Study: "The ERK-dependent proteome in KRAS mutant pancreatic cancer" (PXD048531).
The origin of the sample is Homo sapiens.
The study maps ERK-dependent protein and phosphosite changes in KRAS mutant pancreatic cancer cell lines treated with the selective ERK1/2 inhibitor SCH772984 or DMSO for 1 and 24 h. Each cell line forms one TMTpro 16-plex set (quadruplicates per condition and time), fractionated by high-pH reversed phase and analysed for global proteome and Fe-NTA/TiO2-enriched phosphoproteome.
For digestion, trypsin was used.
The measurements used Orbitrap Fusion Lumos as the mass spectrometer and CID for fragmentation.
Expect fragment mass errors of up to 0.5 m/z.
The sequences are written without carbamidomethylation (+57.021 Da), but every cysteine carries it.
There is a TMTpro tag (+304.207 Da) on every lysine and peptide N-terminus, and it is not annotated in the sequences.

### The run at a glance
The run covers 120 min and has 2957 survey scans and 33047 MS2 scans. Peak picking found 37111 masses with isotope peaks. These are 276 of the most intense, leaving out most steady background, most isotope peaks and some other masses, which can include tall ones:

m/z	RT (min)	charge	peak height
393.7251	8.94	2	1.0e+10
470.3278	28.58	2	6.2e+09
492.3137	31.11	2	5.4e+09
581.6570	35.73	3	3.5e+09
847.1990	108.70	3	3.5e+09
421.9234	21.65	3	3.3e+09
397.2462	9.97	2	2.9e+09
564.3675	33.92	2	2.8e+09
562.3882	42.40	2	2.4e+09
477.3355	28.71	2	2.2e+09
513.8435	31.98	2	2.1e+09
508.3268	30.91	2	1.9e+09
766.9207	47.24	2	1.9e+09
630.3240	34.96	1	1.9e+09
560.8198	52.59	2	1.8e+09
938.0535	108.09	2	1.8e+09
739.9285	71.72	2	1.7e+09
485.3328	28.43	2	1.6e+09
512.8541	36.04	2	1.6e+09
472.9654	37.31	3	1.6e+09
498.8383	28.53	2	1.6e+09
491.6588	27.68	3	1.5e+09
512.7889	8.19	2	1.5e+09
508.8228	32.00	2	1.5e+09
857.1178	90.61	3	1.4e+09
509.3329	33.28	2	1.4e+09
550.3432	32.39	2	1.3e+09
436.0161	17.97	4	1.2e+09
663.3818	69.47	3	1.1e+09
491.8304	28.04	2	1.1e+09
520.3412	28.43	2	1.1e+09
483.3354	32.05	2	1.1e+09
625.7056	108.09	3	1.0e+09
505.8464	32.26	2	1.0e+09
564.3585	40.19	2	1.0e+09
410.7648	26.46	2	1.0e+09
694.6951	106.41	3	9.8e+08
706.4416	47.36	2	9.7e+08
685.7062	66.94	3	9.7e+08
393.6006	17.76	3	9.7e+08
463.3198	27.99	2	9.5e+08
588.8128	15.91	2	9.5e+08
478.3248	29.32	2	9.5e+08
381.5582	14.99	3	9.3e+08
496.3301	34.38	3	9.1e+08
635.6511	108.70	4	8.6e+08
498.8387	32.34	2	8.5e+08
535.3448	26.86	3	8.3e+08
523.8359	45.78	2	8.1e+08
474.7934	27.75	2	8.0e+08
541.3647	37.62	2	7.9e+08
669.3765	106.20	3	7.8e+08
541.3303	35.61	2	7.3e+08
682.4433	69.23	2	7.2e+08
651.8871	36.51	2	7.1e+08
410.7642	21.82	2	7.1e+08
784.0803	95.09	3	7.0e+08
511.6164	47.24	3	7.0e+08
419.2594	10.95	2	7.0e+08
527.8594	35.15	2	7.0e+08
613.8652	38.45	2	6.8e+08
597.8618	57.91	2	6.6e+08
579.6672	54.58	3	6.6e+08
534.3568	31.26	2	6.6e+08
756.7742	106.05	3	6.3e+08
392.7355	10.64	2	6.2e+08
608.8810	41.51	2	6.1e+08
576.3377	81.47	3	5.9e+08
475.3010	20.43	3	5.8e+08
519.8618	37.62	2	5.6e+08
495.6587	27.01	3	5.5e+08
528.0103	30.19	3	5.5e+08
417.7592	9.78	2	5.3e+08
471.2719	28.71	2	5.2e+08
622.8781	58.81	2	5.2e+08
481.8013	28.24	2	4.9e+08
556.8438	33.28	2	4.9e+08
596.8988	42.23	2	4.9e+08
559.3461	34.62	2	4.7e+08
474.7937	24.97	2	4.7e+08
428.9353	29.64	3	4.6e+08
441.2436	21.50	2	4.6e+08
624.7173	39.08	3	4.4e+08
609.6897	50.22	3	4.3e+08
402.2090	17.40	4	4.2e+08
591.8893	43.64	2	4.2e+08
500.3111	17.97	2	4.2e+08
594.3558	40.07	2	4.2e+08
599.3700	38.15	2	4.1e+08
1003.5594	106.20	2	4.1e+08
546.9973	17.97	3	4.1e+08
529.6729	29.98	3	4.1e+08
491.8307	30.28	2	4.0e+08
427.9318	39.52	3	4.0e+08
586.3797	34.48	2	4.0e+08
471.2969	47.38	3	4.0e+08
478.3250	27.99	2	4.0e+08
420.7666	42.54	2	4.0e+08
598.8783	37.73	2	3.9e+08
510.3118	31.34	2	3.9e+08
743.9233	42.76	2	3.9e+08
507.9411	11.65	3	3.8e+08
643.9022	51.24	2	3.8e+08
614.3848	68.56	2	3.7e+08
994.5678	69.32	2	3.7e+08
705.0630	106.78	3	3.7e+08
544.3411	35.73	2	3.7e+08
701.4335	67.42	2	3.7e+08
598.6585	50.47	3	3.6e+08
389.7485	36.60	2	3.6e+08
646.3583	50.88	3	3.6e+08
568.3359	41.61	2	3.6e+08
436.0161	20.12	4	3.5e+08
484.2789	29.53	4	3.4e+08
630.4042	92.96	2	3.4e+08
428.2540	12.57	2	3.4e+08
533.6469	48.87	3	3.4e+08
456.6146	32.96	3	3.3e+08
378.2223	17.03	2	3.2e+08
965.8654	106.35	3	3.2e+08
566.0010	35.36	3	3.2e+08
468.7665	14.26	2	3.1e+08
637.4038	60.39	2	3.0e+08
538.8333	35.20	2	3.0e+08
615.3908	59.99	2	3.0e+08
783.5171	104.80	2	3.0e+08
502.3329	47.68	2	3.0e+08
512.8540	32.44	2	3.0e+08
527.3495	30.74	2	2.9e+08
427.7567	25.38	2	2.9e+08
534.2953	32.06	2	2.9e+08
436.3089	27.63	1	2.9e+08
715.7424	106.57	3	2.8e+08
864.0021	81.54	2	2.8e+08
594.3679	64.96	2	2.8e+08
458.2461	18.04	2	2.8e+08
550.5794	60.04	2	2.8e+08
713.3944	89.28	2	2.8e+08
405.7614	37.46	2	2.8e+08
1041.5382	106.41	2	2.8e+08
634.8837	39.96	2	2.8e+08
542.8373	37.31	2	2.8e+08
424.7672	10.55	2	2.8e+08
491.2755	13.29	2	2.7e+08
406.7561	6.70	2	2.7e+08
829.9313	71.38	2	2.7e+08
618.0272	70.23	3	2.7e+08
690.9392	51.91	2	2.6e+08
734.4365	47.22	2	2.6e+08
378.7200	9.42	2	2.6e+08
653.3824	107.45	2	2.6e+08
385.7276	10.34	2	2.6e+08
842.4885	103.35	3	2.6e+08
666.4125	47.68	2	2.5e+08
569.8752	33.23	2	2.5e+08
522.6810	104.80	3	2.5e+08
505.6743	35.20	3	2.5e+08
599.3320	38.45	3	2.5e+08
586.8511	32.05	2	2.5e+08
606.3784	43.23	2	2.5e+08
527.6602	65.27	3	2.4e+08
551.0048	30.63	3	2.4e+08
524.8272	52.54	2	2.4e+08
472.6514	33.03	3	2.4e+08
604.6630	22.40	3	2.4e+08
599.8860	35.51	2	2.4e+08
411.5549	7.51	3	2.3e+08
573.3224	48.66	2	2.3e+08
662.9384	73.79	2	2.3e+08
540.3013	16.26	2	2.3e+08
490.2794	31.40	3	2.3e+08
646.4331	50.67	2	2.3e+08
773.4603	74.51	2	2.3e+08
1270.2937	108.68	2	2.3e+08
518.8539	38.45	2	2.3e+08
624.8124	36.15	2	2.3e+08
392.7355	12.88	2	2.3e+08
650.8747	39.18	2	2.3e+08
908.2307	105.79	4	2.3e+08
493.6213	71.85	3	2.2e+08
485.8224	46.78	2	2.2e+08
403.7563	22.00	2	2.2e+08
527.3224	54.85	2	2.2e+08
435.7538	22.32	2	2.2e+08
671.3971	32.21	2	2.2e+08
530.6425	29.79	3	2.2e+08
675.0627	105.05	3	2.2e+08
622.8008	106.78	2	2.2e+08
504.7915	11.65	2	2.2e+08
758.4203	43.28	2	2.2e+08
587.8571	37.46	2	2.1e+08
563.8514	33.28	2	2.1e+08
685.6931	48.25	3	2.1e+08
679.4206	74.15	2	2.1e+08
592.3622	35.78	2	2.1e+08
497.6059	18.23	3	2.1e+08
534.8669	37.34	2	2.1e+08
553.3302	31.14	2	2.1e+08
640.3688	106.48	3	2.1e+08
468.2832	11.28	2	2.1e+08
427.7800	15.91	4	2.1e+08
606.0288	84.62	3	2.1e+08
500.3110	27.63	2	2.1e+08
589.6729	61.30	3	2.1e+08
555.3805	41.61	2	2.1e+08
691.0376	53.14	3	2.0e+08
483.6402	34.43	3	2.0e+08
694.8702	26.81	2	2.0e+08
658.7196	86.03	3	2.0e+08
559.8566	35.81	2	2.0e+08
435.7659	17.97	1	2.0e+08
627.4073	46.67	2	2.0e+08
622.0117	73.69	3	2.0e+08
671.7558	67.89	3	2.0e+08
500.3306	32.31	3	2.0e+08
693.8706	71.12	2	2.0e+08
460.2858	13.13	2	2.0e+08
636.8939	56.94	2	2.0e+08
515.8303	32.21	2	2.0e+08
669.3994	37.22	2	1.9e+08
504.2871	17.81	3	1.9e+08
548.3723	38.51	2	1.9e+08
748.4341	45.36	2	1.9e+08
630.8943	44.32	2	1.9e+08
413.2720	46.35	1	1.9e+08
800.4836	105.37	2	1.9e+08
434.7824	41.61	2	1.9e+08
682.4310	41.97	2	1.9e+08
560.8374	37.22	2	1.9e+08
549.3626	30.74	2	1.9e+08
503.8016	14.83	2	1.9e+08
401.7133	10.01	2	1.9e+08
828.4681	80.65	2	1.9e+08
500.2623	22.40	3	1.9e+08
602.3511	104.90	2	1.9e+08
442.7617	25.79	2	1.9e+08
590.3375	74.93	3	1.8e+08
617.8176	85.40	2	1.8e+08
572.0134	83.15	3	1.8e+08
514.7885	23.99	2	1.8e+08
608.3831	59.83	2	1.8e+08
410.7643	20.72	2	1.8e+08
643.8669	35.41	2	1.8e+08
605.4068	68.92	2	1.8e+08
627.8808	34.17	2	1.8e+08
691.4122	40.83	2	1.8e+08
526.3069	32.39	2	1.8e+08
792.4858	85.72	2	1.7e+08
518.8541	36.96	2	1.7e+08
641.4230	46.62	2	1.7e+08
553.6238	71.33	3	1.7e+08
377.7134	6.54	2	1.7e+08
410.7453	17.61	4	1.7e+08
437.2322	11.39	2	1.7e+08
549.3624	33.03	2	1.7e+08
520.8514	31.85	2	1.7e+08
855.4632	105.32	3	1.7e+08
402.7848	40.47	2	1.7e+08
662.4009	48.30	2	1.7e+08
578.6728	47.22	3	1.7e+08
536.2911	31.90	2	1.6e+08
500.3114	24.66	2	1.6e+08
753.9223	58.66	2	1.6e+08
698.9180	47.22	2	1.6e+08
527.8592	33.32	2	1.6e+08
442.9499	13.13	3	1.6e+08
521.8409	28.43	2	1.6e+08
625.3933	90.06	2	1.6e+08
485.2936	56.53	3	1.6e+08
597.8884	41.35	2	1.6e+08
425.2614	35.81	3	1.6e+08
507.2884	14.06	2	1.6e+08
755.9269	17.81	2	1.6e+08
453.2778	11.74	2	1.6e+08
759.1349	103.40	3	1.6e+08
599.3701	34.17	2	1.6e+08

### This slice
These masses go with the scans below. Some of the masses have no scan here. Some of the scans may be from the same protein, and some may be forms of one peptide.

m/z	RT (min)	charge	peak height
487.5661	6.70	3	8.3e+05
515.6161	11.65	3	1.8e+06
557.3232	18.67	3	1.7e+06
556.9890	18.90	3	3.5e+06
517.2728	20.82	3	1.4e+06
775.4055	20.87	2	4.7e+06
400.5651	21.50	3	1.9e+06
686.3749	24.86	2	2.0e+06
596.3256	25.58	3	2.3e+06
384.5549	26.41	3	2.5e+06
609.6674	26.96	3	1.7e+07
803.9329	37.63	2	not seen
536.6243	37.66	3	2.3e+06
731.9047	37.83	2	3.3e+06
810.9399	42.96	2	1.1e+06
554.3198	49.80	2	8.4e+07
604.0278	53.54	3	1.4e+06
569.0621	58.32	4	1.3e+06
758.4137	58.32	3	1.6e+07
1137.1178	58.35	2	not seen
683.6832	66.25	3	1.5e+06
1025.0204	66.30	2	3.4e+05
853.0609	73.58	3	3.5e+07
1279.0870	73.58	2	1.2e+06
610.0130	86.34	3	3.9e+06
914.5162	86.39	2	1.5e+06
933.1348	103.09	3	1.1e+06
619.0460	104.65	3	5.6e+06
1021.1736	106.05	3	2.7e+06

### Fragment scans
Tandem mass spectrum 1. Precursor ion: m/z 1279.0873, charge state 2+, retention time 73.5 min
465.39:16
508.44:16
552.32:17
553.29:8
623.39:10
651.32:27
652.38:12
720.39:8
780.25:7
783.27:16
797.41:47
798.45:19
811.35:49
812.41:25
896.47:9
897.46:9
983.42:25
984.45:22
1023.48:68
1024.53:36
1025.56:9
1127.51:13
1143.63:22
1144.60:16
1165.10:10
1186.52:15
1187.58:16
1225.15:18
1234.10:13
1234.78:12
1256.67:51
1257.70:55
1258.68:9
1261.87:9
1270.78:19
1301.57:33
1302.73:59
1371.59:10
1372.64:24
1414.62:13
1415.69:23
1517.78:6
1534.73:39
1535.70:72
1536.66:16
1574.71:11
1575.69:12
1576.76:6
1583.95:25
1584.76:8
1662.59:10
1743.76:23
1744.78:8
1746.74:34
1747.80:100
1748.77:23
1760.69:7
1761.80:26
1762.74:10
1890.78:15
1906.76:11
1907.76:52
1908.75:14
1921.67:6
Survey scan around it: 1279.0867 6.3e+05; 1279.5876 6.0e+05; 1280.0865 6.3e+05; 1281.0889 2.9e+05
Proposed peptide: CSVCPDYDLCSVCEGK
Match probability: 99%
Peak assignments: 508.44 y2+ | 797.41 y4+ | 896.47 y5+ | 983.42 y6+ | 1143.63 y7+ | 1256.67 y8+ | 1371.59 y9+ | 1534.73 y10+ | 1746.74 y12+ | 1906.76 y13+ | 465.39 b1+ | 552.32 b2+ | 651.32 b3+ | 811.35 b4+ | 1023.48 b6+ | 1186.52 b7+ | 1301.57 b8+ | 1414.62 b9+ | 1574.71 b10+ | 1760.69 b12+ | 780.25 y4-NH3+ | 1517.78 y10-NH3+ | 623.39 a3+ | 553.29 b2+ isotope | 652.38 b3+ isotope | 798.45 y4+ isotope | 812.41 b4+ isotope | 1024.53 b6+ isotope | 1144.60 y7+ isotope | 1575.69 b10+ isotope

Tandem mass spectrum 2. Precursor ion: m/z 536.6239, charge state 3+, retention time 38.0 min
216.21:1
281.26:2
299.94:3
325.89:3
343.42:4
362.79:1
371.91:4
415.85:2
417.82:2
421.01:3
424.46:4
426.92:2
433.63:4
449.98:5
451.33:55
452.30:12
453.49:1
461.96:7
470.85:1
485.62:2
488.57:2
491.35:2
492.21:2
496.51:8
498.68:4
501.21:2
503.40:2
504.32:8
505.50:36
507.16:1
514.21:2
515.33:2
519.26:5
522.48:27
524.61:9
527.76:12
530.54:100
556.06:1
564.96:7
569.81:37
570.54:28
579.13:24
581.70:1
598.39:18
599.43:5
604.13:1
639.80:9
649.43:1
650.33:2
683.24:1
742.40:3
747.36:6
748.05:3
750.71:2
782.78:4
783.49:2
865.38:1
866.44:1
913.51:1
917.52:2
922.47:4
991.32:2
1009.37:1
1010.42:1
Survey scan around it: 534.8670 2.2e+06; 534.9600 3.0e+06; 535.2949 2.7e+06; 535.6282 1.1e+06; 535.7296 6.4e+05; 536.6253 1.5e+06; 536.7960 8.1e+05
Proposed peptide: TQDSEGSFK with an M+1 precursor
Match probability: 95%
Peak assignments: 451.33 y1+ | 598.39 y2+ | 299.94 y2++ | 343.42 y3++ | 742.40 y4+ | 371.91 y4++ | 922.47 b6+ | 461.96 b6++ | 505.50 b7++ | 579.13 b8++ | 569.81 b8-H2O++ | 530.54 parent-H2O+++ | 452.30 y1+ isotope | 599.43 y2+ isotope

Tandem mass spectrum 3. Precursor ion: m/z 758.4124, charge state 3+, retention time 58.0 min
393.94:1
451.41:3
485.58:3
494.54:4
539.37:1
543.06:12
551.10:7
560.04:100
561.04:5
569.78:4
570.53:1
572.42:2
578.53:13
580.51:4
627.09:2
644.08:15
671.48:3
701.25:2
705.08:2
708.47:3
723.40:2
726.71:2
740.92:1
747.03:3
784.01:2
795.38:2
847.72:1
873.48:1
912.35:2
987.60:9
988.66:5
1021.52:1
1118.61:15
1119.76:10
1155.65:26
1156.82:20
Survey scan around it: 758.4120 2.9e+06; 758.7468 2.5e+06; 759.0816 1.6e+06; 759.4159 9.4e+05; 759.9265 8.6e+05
Proposed peptide: PGLVDSNPAPPESQEK
Match probability: 99%
Peak assignments: 451.41 y1+ | 580.51 y2+ | 708.47 y3+ | 1118.61 y7+ | 560.04 y7++ | 644.08 y9++ | 572.42 b3+ | 671.48 b4+ | 987.60 b7+ | 543.06 b8++ | 1155.65 b9+ | 578.53 b9++ | 988.66 b7+ isotope | 1119.76 y7+ isotope | 1156.82 b9+ isotope

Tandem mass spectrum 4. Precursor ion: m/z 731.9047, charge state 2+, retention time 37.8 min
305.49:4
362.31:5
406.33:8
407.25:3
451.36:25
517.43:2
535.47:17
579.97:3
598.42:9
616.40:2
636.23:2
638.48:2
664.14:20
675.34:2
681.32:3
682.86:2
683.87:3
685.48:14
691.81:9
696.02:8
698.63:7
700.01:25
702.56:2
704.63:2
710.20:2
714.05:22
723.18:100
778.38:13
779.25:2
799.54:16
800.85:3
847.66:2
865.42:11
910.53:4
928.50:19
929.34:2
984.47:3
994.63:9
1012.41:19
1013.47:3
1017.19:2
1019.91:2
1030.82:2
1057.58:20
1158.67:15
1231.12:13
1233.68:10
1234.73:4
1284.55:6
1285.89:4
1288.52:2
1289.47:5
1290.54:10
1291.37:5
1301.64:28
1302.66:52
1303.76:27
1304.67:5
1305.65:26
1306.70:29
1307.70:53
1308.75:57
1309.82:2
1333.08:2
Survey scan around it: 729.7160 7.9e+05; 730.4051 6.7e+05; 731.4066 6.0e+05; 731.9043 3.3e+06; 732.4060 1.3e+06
Proposed peptide: TEENSFK
Match probability: 99%
Peak assignments: 451.36 y1+ | 598.42 y2+ | 685.48 y3+ | 799.54 y4+ | 928.50 y5+ | 1057.58 y6+ | 406.33 b1+ | 535.47 b2+ | 778.38 b4+ | 865.42 b5+ | 1012.41 b6+ | 910.53 y5-H2O+ | 517.43 b2-H2O+ | 994.63 b6-H2O+ | 723.18 parent-H2O++ | 407.25 b1+ isotope | 779.25 b4+ isotope | 929.34 y5+ isotope | 1013.47 b6+ isotope

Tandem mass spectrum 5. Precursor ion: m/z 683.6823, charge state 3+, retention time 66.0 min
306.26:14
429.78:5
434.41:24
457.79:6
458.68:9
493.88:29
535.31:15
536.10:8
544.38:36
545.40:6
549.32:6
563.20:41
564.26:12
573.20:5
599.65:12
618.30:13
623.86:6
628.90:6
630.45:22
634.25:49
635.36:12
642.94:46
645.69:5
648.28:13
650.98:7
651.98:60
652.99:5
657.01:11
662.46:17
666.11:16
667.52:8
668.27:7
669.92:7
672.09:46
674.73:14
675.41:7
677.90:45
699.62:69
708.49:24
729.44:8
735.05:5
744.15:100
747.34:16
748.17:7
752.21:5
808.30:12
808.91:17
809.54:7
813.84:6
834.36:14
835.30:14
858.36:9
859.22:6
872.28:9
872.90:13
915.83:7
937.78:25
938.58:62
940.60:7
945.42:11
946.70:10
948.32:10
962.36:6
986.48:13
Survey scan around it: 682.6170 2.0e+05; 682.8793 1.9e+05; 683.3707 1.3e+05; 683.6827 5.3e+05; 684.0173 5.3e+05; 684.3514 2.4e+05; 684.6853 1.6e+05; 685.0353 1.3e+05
Proposed peptide: PGGNVEGATQSLAEQMR
Match probability: 99%
Peak assignments: 306.26 y2+ | 563.20 y4+ | 634.25 y5+ | 747.34 y6+ | 834.36 y7+ | 962.36 y8+ | 630.45 b4+ | 729.44 b5+ | 858.36 b6+ | 986.48 b8+ | 493.88 b8++ | 544.38 b9++ | 651.98 b11++ | 708.49 b12++ | 744.15 b13++ | 808.91 b14++ | 872.90 b15++ | 937.78 b16++ | 945.42 y8-NH3+ | 535.31 b9-H2O++ | 642.94 b11-H2O++ | 699.62 b12-H2O++ | 735.05 b13-H2O++ | 677.90 parent-H2O+++ | 564.26 y4+ isotope | 635.36 y5+ isotope | 748.17 y6+ isotope | 859.22 b6+ isotope

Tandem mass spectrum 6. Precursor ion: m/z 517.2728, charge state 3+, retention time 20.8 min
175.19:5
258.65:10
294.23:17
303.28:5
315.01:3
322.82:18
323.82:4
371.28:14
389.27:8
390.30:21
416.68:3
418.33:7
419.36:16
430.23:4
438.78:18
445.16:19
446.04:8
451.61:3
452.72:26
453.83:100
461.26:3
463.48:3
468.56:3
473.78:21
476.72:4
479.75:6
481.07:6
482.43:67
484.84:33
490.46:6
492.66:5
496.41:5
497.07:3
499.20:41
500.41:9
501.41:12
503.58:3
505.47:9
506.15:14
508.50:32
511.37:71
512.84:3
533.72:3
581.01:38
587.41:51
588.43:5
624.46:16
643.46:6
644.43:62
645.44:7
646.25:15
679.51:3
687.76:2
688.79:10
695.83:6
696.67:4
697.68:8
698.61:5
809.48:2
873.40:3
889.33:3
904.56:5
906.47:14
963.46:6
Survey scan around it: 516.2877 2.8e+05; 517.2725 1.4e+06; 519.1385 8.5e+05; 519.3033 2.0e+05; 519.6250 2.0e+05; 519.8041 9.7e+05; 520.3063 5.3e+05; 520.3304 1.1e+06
Proposed peptide: GGPAGPYQQSQR
Match probability: 99%
Peak assignments: 175.19 y1+ | 303.28 y2+ | 390.30 y3+ | 646.25 y5+ | 809.48 y6+ | 906.47 y7+ | 453.83 y7++ | 963.46 y8+ | 482.43 y8++ | 419.36 b2+ | 587.41 b4+ | 294.23 b4++ | 644.43 b5+ | 322.82 b5++ | 371.28 b6++ | 904.56 b7+ | 452.72 b7++ | 581.01 b9++ | 624.46 b10++ | 688.79 b11++ | 511.37 parent-H2O+++ | 588.43 b4+ isotope | 645.44 b5+ isotope

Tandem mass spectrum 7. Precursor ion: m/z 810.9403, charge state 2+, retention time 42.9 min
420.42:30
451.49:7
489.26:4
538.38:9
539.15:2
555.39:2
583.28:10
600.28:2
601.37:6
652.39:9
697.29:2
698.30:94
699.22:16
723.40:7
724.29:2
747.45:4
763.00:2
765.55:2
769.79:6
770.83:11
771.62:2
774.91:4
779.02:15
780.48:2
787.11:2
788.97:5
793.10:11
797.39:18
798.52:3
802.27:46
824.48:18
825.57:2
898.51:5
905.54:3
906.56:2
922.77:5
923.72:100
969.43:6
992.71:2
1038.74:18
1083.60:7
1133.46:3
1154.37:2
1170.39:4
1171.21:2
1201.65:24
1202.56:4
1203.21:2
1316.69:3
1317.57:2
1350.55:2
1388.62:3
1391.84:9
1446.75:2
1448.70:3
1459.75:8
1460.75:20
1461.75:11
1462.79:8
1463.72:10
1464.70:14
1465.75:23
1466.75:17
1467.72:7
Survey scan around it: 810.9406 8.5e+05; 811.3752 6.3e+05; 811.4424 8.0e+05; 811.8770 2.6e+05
Proposed peptide: DYN[Deamidated]VTANSK
Match probability: 99%
Peak assignments: 451.49 y1+ | 538.38 y2+ | 652.39 y3+ | 723.40 y4+ | 824.48 y5+ | 923.72 y6+ | 1038.74 y7+ | 1201.65 y8+ | 601.37 y8++ | 420.42 b1+ | 583.28 b2+ | 698.30 b3+ | 797.39 b4+ | 898.51 b5+ | 969.43 b6+ | 1083.60 b7+ | 905.54 y6-H2O+ | 780.48 b4-NH3+ | 555.39 a2+ | 802.27 parent-H2O++ | 699.22 b3+ isotope | 724.29 y4+ isotope | 798.52 b4+ isotope | 825.57 y5+ isotope | 1202.56 y8+ isotope

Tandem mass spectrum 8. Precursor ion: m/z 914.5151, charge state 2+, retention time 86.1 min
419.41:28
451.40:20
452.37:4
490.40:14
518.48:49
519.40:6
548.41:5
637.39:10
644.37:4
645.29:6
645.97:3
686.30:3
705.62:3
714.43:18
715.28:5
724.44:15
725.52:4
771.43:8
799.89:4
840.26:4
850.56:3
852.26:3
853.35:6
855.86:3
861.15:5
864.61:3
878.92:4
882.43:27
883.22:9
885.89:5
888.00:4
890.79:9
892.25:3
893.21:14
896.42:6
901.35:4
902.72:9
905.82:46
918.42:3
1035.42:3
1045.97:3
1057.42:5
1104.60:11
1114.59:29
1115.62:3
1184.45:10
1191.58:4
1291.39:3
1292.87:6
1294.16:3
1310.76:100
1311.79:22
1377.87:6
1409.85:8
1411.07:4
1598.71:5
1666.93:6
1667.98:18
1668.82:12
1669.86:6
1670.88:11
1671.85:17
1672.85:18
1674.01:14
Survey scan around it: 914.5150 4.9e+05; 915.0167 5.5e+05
Proposed peptide: NVPVGFGESWK
Match probability: 99%
Peak assignments: 451.40 y1+ | 637.39 y2+ | 724.44 y3+ | 1114.59 y7+ | 1310.76 y9+ | 1409.85 y10+ | 705.62 y10++ | 419.41 b1+ | 518.48 b2+ | 714.43 b4+ | 771.43 b5+ | 918.42 b6+ | 1104.60 b8+ | 1191.58 b9+ | 1377.87 b10+ | 1292.87 y9-H2O+ | 490.40 a2+ | 905.82 parent-H2O++ | 452.37 y1+ isotope | 519.40 b2+ isotope | 715.28 b4+ isotope | 725.52 y3+ isotope | 1115.62 y7+ isotope | 1311.79 y9+ isotope

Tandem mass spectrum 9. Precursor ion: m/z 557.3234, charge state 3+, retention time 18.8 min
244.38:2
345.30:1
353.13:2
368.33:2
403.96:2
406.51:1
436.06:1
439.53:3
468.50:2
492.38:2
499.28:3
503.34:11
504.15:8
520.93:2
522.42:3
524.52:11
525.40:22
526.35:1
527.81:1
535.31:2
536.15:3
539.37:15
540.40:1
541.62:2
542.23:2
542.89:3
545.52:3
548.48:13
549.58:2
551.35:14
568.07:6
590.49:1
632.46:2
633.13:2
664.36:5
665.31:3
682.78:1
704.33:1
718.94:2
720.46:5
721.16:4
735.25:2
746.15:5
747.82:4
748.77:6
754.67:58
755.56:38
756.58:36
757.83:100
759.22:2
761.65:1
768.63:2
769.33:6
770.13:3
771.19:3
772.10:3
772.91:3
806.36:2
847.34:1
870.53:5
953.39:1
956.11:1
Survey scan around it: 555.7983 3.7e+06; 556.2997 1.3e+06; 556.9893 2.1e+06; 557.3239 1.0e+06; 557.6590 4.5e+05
Proposed peptide: TEEAAAANKR with an M+1 precursor
Match probability: 90%
Peak assignments: 503.34 y7++ | 568.07 y8++ | 535.31 b2+ | 664.36 b3+ | 806.36 b5+ | 403.96 b5++ | 551.35 parent-H2O+++ | 665.31 b3+ isotope

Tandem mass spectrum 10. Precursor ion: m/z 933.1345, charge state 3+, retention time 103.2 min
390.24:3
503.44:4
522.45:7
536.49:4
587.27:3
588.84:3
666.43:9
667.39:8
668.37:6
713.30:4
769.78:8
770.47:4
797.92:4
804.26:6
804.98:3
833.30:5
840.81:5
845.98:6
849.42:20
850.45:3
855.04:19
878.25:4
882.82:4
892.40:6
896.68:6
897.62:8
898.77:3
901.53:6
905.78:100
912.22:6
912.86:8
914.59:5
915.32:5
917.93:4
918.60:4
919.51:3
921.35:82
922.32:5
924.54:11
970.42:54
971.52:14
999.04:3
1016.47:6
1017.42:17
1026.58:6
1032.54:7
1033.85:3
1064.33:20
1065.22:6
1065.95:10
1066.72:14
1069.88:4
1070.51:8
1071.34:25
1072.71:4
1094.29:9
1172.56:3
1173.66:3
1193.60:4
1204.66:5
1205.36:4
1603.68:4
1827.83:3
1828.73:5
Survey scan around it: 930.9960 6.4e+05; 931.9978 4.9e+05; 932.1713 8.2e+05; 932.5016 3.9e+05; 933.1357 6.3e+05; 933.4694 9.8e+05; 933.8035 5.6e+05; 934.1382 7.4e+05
Proposed peptide: IEESPFSVEESSTTPCPLLTGGR
Match probability: 90%
Peak assignments: 713.30 y7+ | 970.42 y9+ | 1071.34 y10+ | 1172.56 y11+ | 1094.29 b7+ | 1193.60 b8+ | 769.78 b11++ | 1827.83 b14+ | 1204.66 b19++ | 804.26 b12-H2O++ | 855.04 b13-H2O++ | 905.78 b14-H2O++ | 1033.85 b16-H2O++ | 971.52 y9+ isotope

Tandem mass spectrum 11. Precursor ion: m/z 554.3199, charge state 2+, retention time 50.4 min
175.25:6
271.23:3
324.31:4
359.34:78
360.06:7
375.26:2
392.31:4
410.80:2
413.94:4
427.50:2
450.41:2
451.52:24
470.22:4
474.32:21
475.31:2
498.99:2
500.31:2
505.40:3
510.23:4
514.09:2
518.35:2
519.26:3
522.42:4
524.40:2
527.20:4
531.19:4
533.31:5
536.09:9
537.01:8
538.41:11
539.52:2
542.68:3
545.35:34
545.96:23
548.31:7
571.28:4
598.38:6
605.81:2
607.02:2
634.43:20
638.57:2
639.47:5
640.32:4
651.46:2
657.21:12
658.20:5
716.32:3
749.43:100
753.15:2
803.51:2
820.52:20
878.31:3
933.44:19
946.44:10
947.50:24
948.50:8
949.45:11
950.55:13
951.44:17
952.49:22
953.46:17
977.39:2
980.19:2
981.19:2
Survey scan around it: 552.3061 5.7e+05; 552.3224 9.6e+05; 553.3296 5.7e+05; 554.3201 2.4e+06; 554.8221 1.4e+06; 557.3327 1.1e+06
Proposed peptide: SLEDALR
Match probability: 75%
Other contenders: something else (prob. 25%)
Peak assignments: 175.25 y1+ | 359.34 y3+ | 474.32 y4+ | 392.31 b1+ | 505.40 b2+ | 634.43 b3+ | 749.43 b4+ | 820.52 b5+ | 933.44 b6+ | 271.23 y2-NH3+ | 545.35 parent-H2O++ | 475.31 y4+ isotope

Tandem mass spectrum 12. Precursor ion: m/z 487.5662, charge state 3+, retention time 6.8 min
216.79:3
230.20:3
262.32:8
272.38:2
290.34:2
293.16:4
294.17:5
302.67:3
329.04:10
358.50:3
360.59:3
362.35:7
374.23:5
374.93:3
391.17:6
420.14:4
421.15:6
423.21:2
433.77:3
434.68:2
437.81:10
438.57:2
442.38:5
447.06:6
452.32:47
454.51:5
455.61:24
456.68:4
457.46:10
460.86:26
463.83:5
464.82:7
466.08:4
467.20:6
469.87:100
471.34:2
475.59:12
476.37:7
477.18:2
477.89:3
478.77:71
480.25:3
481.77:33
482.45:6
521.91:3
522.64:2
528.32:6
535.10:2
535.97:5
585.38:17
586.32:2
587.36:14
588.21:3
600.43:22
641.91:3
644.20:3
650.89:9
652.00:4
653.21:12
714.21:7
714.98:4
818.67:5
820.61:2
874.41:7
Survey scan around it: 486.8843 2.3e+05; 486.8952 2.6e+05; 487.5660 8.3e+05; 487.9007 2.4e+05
Proposed peptide: GPQCEGHESR
Match probability: 99%
Peak assignments: 262.32 y2+ | 391.17 y3+ | 528.32 y4+ | 585.38 y5+ | 293.16 y5++ | 874.41 y7+ | 437.81 y7++ | 362.35 b1+ | 587.36 b3+ | 600.43 b8++ | 481.77 parent-H2O+++ | 586.32 y5+ isotope | 588.21 b3+ isotope

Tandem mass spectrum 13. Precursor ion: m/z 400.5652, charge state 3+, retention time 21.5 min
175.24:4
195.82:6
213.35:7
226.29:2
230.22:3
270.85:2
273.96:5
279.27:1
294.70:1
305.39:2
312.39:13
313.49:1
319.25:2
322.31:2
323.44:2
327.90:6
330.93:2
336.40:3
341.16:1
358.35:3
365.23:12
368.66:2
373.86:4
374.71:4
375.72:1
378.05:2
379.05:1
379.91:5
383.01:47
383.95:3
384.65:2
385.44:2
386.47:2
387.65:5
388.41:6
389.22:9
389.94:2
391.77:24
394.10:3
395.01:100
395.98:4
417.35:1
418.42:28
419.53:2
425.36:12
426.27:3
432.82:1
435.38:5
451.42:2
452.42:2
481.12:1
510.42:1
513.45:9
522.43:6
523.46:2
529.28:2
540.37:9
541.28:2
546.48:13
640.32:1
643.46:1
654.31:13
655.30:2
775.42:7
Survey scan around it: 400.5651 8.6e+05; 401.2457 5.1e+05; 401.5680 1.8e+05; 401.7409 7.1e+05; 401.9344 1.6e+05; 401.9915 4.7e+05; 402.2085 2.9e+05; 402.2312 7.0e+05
Proposed peptide: IQNDLHR
Match probability: 99%
Peak assignments: 175.24 y1+ | 312.39 y2+ | 425.36 y3+ | 540.37 y4+ | 270.85 y4++ | 654.31 y5+ | 327.90 y5++ | 391.77 y6++ | 418.42 b1+ | 546.48 b2+ | 775.42 b4+ | 388.41 b4++ | 513.45 b6++ | 383.01 y6-H2O++ | 395.01 parent-H2O+++ | 419.53 b1+ isotope | 426.27 y3+ isotope | 541.28 y4+ isotope | 655.30 y5+ isotope

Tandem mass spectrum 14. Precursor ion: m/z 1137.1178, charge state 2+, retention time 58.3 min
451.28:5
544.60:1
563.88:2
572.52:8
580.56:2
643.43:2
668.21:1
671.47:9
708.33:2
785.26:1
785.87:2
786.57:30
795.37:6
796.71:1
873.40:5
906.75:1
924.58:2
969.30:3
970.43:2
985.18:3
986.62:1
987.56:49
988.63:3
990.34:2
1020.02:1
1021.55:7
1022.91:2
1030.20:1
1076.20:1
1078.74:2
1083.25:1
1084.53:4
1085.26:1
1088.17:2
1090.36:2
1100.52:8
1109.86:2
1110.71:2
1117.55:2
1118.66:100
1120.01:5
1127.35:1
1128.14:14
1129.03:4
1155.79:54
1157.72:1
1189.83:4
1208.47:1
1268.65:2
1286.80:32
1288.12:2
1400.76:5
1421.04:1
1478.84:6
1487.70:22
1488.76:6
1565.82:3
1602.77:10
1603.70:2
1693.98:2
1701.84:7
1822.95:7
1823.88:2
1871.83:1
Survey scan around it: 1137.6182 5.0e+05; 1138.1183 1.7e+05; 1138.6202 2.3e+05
Same neutral mass as scan 3, at another charge and at about the same time. Recurring here: that scan's b3+, b4+, b7+, b9+, y1+ and y7+.
Proposed peptide: PGLVDSNPAPPESQEK
Match probability: 99%
Peak assignments: 451.28 y1+ | 795.37 y4+ | 924.58 y5+ | 1021.55 y6+ | 1118.66 y7+ | 1189.83 y8+ | 1286.80 y9+ | 1400.76 y10+ | 1487.70 y11+ | 1602.77 y12+ | 1701.84 y13+ | 572.52 b3+ | 671.47 b4+ | 786.57 b5+ | 873.40 b6+ | 987.56 b7+ | 1084.53 b8+ | 1155.79 b9+ | 1478.84 b12+ | 1565.82 b13+ | 1822.95 b15+ | 1100.52 y7-H2O+ | 1268.65 y9-H2O+ | 1128.14 parent-H2O++ | 988.63 b7+ isotope | 1488.76 y11+ isotope | 1603.70 y12+ isotope | 1823.88 b15+ isotope

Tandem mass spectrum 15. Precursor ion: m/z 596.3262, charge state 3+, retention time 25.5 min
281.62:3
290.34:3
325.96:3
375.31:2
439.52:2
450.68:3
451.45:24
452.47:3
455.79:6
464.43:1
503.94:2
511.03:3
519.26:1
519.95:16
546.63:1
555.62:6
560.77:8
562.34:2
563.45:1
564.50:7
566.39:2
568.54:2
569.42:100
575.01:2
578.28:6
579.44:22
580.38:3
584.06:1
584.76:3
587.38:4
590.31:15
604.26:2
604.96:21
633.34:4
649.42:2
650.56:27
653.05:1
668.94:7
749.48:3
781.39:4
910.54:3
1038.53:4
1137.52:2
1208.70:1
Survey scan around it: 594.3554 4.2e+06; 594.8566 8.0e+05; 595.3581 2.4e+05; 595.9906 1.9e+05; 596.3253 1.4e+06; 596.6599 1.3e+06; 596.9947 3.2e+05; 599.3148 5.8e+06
Proposed peptide: NM[Oxidation]SQEQVAQK
Match probability: 99%
Peak assignments: 451.45 y1+ | 579.44 y2+ | 290.34 y2++ | 650.56 y3+ | 325.96 y3++ | 749.48 y4+ | 375.31 y4++ | 566.39 b2+ | 781.39 b4+ | 910.54 b5+ | 455.79 b5++ | 1038.53 b6+ | 519.95 b6++ | 1137.52 b7+ | 569.42 b7++ | 1208.70 b8+ | 604.96 b8++ | 668.94 b9++ | 562.34 y2-NH3+ | 633.34 y3-NH3+ | 590.31 parent-H2O+++ | 452.47 y1+ isotope | 563.45 y2-NH3+ isotope | 580.38 y2+ isotope

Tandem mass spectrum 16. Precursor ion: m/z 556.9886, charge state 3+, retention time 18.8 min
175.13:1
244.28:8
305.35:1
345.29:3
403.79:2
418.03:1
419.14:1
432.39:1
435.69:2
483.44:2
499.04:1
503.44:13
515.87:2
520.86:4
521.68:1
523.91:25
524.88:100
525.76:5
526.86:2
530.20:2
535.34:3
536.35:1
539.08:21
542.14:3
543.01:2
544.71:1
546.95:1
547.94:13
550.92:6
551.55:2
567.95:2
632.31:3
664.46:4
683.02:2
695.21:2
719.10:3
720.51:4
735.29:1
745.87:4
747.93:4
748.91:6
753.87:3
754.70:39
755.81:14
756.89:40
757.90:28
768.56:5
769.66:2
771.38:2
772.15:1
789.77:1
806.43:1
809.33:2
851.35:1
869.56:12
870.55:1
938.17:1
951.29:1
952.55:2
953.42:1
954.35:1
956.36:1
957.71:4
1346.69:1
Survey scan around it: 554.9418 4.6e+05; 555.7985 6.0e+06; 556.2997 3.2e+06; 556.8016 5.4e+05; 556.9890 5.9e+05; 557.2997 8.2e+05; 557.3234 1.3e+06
Proposed peptide: TEEAAAANKR
Match probability: 90%
Peak assignments: 503.44 y7++ | 632.31 y9++ | 535.34 b2+ | 664.46 b3+ | 403.79 b5++ | 747.93 b9++ | 536.35 b2+ isotope

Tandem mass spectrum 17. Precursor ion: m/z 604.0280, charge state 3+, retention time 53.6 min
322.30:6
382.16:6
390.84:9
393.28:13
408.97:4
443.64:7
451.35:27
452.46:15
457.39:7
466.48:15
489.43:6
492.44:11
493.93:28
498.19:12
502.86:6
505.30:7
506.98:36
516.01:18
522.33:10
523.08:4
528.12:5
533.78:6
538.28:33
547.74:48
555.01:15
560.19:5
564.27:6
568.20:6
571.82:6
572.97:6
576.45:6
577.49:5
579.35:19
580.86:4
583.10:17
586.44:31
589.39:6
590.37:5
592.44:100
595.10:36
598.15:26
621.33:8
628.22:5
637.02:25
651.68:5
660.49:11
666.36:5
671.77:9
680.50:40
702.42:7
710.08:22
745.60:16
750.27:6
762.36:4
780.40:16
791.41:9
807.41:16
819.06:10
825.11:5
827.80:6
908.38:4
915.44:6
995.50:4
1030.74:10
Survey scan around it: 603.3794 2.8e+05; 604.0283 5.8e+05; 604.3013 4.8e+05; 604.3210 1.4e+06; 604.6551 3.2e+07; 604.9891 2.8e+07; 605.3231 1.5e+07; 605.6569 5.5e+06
Proposed peptide: VQALNTVNQSK
Match probability: 98%
Peak assignments: 451.35 y1+ | 538.28 y2+ | 666.36 y3+ | 780.40 y4+ | 390.84 y4++ | 547.74 y7++ | 466.48 b6++ | 1030.74 b7+ | 516.01 b7++ | 572.97 b8++ | 637.02 b9++ | 680.50 b10++ | 762.36 y4-H2O+ | 506.98 b7-H2O++ | 598.15 parent-H2O+++

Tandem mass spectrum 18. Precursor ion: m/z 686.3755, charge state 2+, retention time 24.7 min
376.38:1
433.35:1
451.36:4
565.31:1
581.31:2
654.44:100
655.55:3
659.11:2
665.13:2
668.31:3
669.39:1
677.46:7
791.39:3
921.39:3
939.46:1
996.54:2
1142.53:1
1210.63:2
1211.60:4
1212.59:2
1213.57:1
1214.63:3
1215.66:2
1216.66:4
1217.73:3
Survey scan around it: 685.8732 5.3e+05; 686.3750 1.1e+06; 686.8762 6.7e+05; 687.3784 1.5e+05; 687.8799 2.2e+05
Proposed peptide: AGPEM[Oxidation]DK
Match probability: 90%
Peak assignments: 451.36 y1+ | 677.46 parent-H2O++

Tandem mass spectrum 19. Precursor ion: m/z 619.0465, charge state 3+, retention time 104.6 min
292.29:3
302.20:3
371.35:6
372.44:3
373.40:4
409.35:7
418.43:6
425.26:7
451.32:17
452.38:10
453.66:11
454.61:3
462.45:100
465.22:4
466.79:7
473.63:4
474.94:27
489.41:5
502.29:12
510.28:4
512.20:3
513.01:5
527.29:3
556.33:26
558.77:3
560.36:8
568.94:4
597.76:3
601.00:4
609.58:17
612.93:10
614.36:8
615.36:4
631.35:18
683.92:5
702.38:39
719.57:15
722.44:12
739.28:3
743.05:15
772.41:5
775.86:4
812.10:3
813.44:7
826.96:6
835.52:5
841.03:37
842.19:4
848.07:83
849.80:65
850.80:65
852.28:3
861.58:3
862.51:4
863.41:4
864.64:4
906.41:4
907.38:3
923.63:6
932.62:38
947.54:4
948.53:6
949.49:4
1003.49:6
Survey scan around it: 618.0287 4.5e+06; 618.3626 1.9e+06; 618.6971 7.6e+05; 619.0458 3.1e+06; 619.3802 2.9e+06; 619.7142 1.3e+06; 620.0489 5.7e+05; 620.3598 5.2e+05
Proposed peptide: LAAAWDALIVRPVR
Match probability: 99%
Peak assignments: 371.35 y3+ | 527.29 y4+ | 923.63 y8+ | 462.45 y8++ | 612.93 y10++ | 683.92 y12++ | 719.57 y13++ | 489.41 b2+ | 560.36 b3+ | 631.35 b4+ | 932.62 b6+ | 1003.49 b7+ | 502.29 b7++ | 743.05 b11++ | 841.03 b13++ | 722.44 y6-NH3+

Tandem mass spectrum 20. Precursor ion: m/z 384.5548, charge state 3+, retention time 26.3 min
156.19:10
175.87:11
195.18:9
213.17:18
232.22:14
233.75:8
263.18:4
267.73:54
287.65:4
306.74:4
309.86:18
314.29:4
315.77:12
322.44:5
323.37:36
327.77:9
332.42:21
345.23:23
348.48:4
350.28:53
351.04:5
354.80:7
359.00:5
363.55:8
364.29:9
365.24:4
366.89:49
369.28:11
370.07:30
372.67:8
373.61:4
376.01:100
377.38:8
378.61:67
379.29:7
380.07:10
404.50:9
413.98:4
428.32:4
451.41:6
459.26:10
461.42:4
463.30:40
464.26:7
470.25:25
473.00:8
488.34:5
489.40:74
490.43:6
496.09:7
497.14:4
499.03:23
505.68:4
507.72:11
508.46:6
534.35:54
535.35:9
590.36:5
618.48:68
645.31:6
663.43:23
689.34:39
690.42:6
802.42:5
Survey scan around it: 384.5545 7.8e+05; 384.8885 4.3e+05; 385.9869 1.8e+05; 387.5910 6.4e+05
Proposed peptide: AIEALHGH
Match probability: 99%
Peak assignments: 156.19 y1+ | 213.17 y2+ | 350.28 y3+ | 175.87 y3++ | 463.30 y4+ | 232.22 y4++ | 534.35 y5+ | 267.73 y5++ | 663.43 y6+ | 332.42 y6++ | 489.40 b2+ | 618.48 b3+ | 309.86 b3++ | 689.34 b4+ | 345.23 b4++ | 470.25 b6++ | 499.03 b7++ | 195.18 y2-H2O+ | 590.36 a3+ | 378.61 parent-H2O+++ | 464.26 y4+ isotope | 490.43 b2+ isotope | 535.35 y5+ isotope | 690.42 b4+ isotope

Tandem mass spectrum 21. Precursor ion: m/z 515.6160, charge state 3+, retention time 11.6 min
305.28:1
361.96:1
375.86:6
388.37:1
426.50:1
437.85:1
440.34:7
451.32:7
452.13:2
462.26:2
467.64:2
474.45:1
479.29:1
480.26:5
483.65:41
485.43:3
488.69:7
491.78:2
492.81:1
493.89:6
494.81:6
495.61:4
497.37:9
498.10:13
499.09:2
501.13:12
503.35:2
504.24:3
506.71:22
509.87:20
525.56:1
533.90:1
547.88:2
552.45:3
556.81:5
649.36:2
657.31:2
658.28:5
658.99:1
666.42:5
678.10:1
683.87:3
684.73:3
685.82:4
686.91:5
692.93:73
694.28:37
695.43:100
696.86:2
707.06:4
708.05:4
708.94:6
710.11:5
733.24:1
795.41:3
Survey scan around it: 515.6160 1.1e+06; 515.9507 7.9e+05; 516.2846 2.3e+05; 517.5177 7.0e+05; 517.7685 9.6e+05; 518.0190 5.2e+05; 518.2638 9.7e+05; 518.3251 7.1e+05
Proposed peptide: RCEENTK
Match probability: 90%
Peak assignments: 451.32 y1+ | 552.45 y2+ | 666.42 y3+ | 795.41 y4+ | 440.34 b4++ | 497.37 b5++ | 547.88 b6++ | 509.87 parent-H2O+++ | 452.13 y1+ isotope

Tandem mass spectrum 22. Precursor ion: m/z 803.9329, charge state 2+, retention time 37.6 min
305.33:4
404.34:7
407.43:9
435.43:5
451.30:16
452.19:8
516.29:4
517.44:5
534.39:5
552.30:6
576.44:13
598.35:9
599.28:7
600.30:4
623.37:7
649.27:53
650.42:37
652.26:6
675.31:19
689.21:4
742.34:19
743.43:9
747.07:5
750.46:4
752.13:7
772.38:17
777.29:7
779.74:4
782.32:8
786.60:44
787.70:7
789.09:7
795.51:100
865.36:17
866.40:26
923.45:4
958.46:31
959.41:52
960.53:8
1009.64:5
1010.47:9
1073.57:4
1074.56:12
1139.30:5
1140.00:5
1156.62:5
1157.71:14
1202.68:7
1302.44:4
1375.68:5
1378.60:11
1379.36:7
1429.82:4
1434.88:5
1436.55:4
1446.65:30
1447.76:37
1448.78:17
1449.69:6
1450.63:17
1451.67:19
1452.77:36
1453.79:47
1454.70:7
Proposed peptide: TQDSEGSFK
Match probability: 98%
Peak assignments: 451.30 y1+ | 598.35 y2+ | 742.34 y4+ | 958.46 y6+ | 1073.57 y7+ | 534.39 b2+ | 649.27 b3+ | 865.36 b5+ | 1156.62 b8+ | 516.29 b2-H2O+ | 743.43 y4+ isotope

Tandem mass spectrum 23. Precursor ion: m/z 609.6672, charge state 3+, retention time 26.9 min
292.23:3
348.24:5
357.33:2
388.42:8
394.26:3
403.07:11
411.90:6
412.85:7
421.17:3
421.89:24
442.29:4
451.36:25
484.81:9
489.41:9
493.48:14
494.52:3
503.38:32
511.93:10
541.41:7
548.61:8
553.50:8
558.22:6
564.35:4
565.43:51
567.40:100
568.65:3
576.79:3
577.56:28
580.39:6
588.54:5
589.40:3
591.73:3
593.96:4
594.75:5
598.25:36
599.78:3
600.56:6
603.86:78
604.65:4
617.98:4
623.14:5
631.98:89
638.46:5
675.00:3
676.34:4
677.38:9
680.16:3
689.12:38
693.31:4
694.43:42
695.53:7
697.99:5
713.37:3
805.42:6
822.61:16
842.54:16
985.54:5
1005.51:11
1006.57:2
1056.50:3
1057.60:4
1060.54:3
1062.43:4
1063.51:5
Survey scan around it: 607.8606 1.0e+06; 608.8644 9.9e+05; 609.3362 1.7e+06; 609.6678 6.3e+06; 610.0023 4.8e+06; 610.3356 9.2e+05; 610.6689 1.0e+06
Proposed peptide: HVATEYQENK
Match probability: 99%
Peak assignments: 451.36 y1+ | 565.43 y2+ | 694.43 y3+ | 822.61 y4+ | 985.54 y5+ | 493.48 y5++ | 442.29 b1+ | 541.41 b2+ | 713.37 b4+ | 842.54 b5+ | 421.89 b5++ | 1005.51 b6+ | 503.38 b6++ | 567.40 b7++ | 631.98 b8++ | 689.12 b9++ | 677.38 y3-NH3+ | 603.86 parent-H2O+++ | 1006.57 b6+ isotope

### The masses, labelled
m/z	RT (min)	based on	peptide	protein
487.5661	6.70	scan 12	GPQCEGHESR	SH3PXD2B
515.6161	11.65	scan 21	RCEENTK	SEC14L1
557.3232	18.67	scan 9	TEEAAAANKR with an M+1 precursor	KIF4A (or a close relative)
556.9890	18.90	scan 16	TEEAAAANKR	KIF4A (or a close relative)
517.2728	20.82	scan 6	GGPAGPYQQSQR	EARS2
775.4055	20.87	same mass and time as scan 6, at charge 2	GGPAGPYQQSQR	EARS2
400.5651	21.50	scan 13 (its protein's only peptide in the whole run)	IQNDLHR	LRRC8B (rests on one peptide)
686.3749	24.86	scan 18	AGPEM[Oxidation]DK	CNOT1
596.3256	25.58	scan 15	NM[Oxidation]SQEQVAQK	EARS2
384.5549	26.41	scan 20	AIEALHGH	RBM14
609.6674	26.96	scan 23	HVATEYQENK	KIF4A
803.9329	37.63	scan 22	TQDSEGSFK	KIF4A (or a close relative)
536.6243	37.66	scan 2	TQDSEGSFK with an M+1 precursor	KIF4A (or a close relative)
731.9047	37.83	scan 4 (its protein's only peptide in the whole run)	TEENSFK	NUF2 (rests on one peptide)
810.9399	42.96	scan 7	DYN[Deamidated]VTANSK	LDHA
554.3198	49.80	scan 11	SLEDALR (uncertain)	IMMT, if the peptide is right
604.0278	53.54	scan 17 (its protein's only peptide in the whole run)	VQALNTVNQSK	SH3PXD2A (rests on one peptide)
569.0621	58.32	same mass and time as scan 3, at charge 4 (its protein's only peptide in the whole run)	PGLVDSNPAPPESQEK	COX17 (rests on one peptide)
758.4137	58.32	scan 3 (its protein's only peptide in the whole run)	PGLVDSNPAPPESQEK	COX17 (rests on one peptide)
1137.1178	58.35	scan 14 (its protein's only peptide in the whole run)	PGLVDSNPAPPESQEK	COX17 (rests on one peptide)
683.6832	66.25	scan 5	PGGNVEGATQSLAEQMR	SQSTM1
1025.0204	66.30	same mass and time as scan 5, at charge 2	PGGNVEGATQSLAEQMR	SQSTM1
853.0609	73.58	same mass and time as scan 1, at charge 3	CSVCPDYDLCSVCEGK	SQSTM1
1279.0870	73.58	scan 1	CSVCPDYDLCSVCEGK	SQSTM1
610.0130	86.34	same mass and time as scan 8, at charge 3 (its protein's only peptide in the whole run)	NVPVGFGESWK	UNG (rests on one peptide)
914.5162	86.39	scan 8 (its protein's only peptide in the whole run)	NVPVGFGESWK	UNG (rests on one peptide)
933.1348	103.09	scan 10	IEESPFSVEESSTTPCPLLTGGR	SFSWAP
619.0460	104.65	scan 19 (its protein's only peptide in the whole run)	LAAAWDALIVRPVR	ADPGK (rests on one peptide)
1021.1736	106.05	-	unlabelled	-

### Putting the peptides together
- Scans 1 and 5: 2 peptides of Sequestosome-1 (SQSTM1, Q13501). These scans cover residues 142-157 and 296-312 of its 440 residues.
- Scans 2, 9, 16, 22 and 23: 3 peptides of Chromosome-associated kinesin KIF4A (KIF4A, O95239). These scans cover residues 704-713, 1133-1141 and 1195-1204 of its 1232 residues. 2 of the peptides could also come from a close relative.
- Scans 6 and 15: 2 peptides of Nondiscriminating glutamyl-tRNA synthetase EARS2, mitochondrial (EARS2, Q5JPH6). These scans cover residues 109-120 and 169-178 of its 523 residues.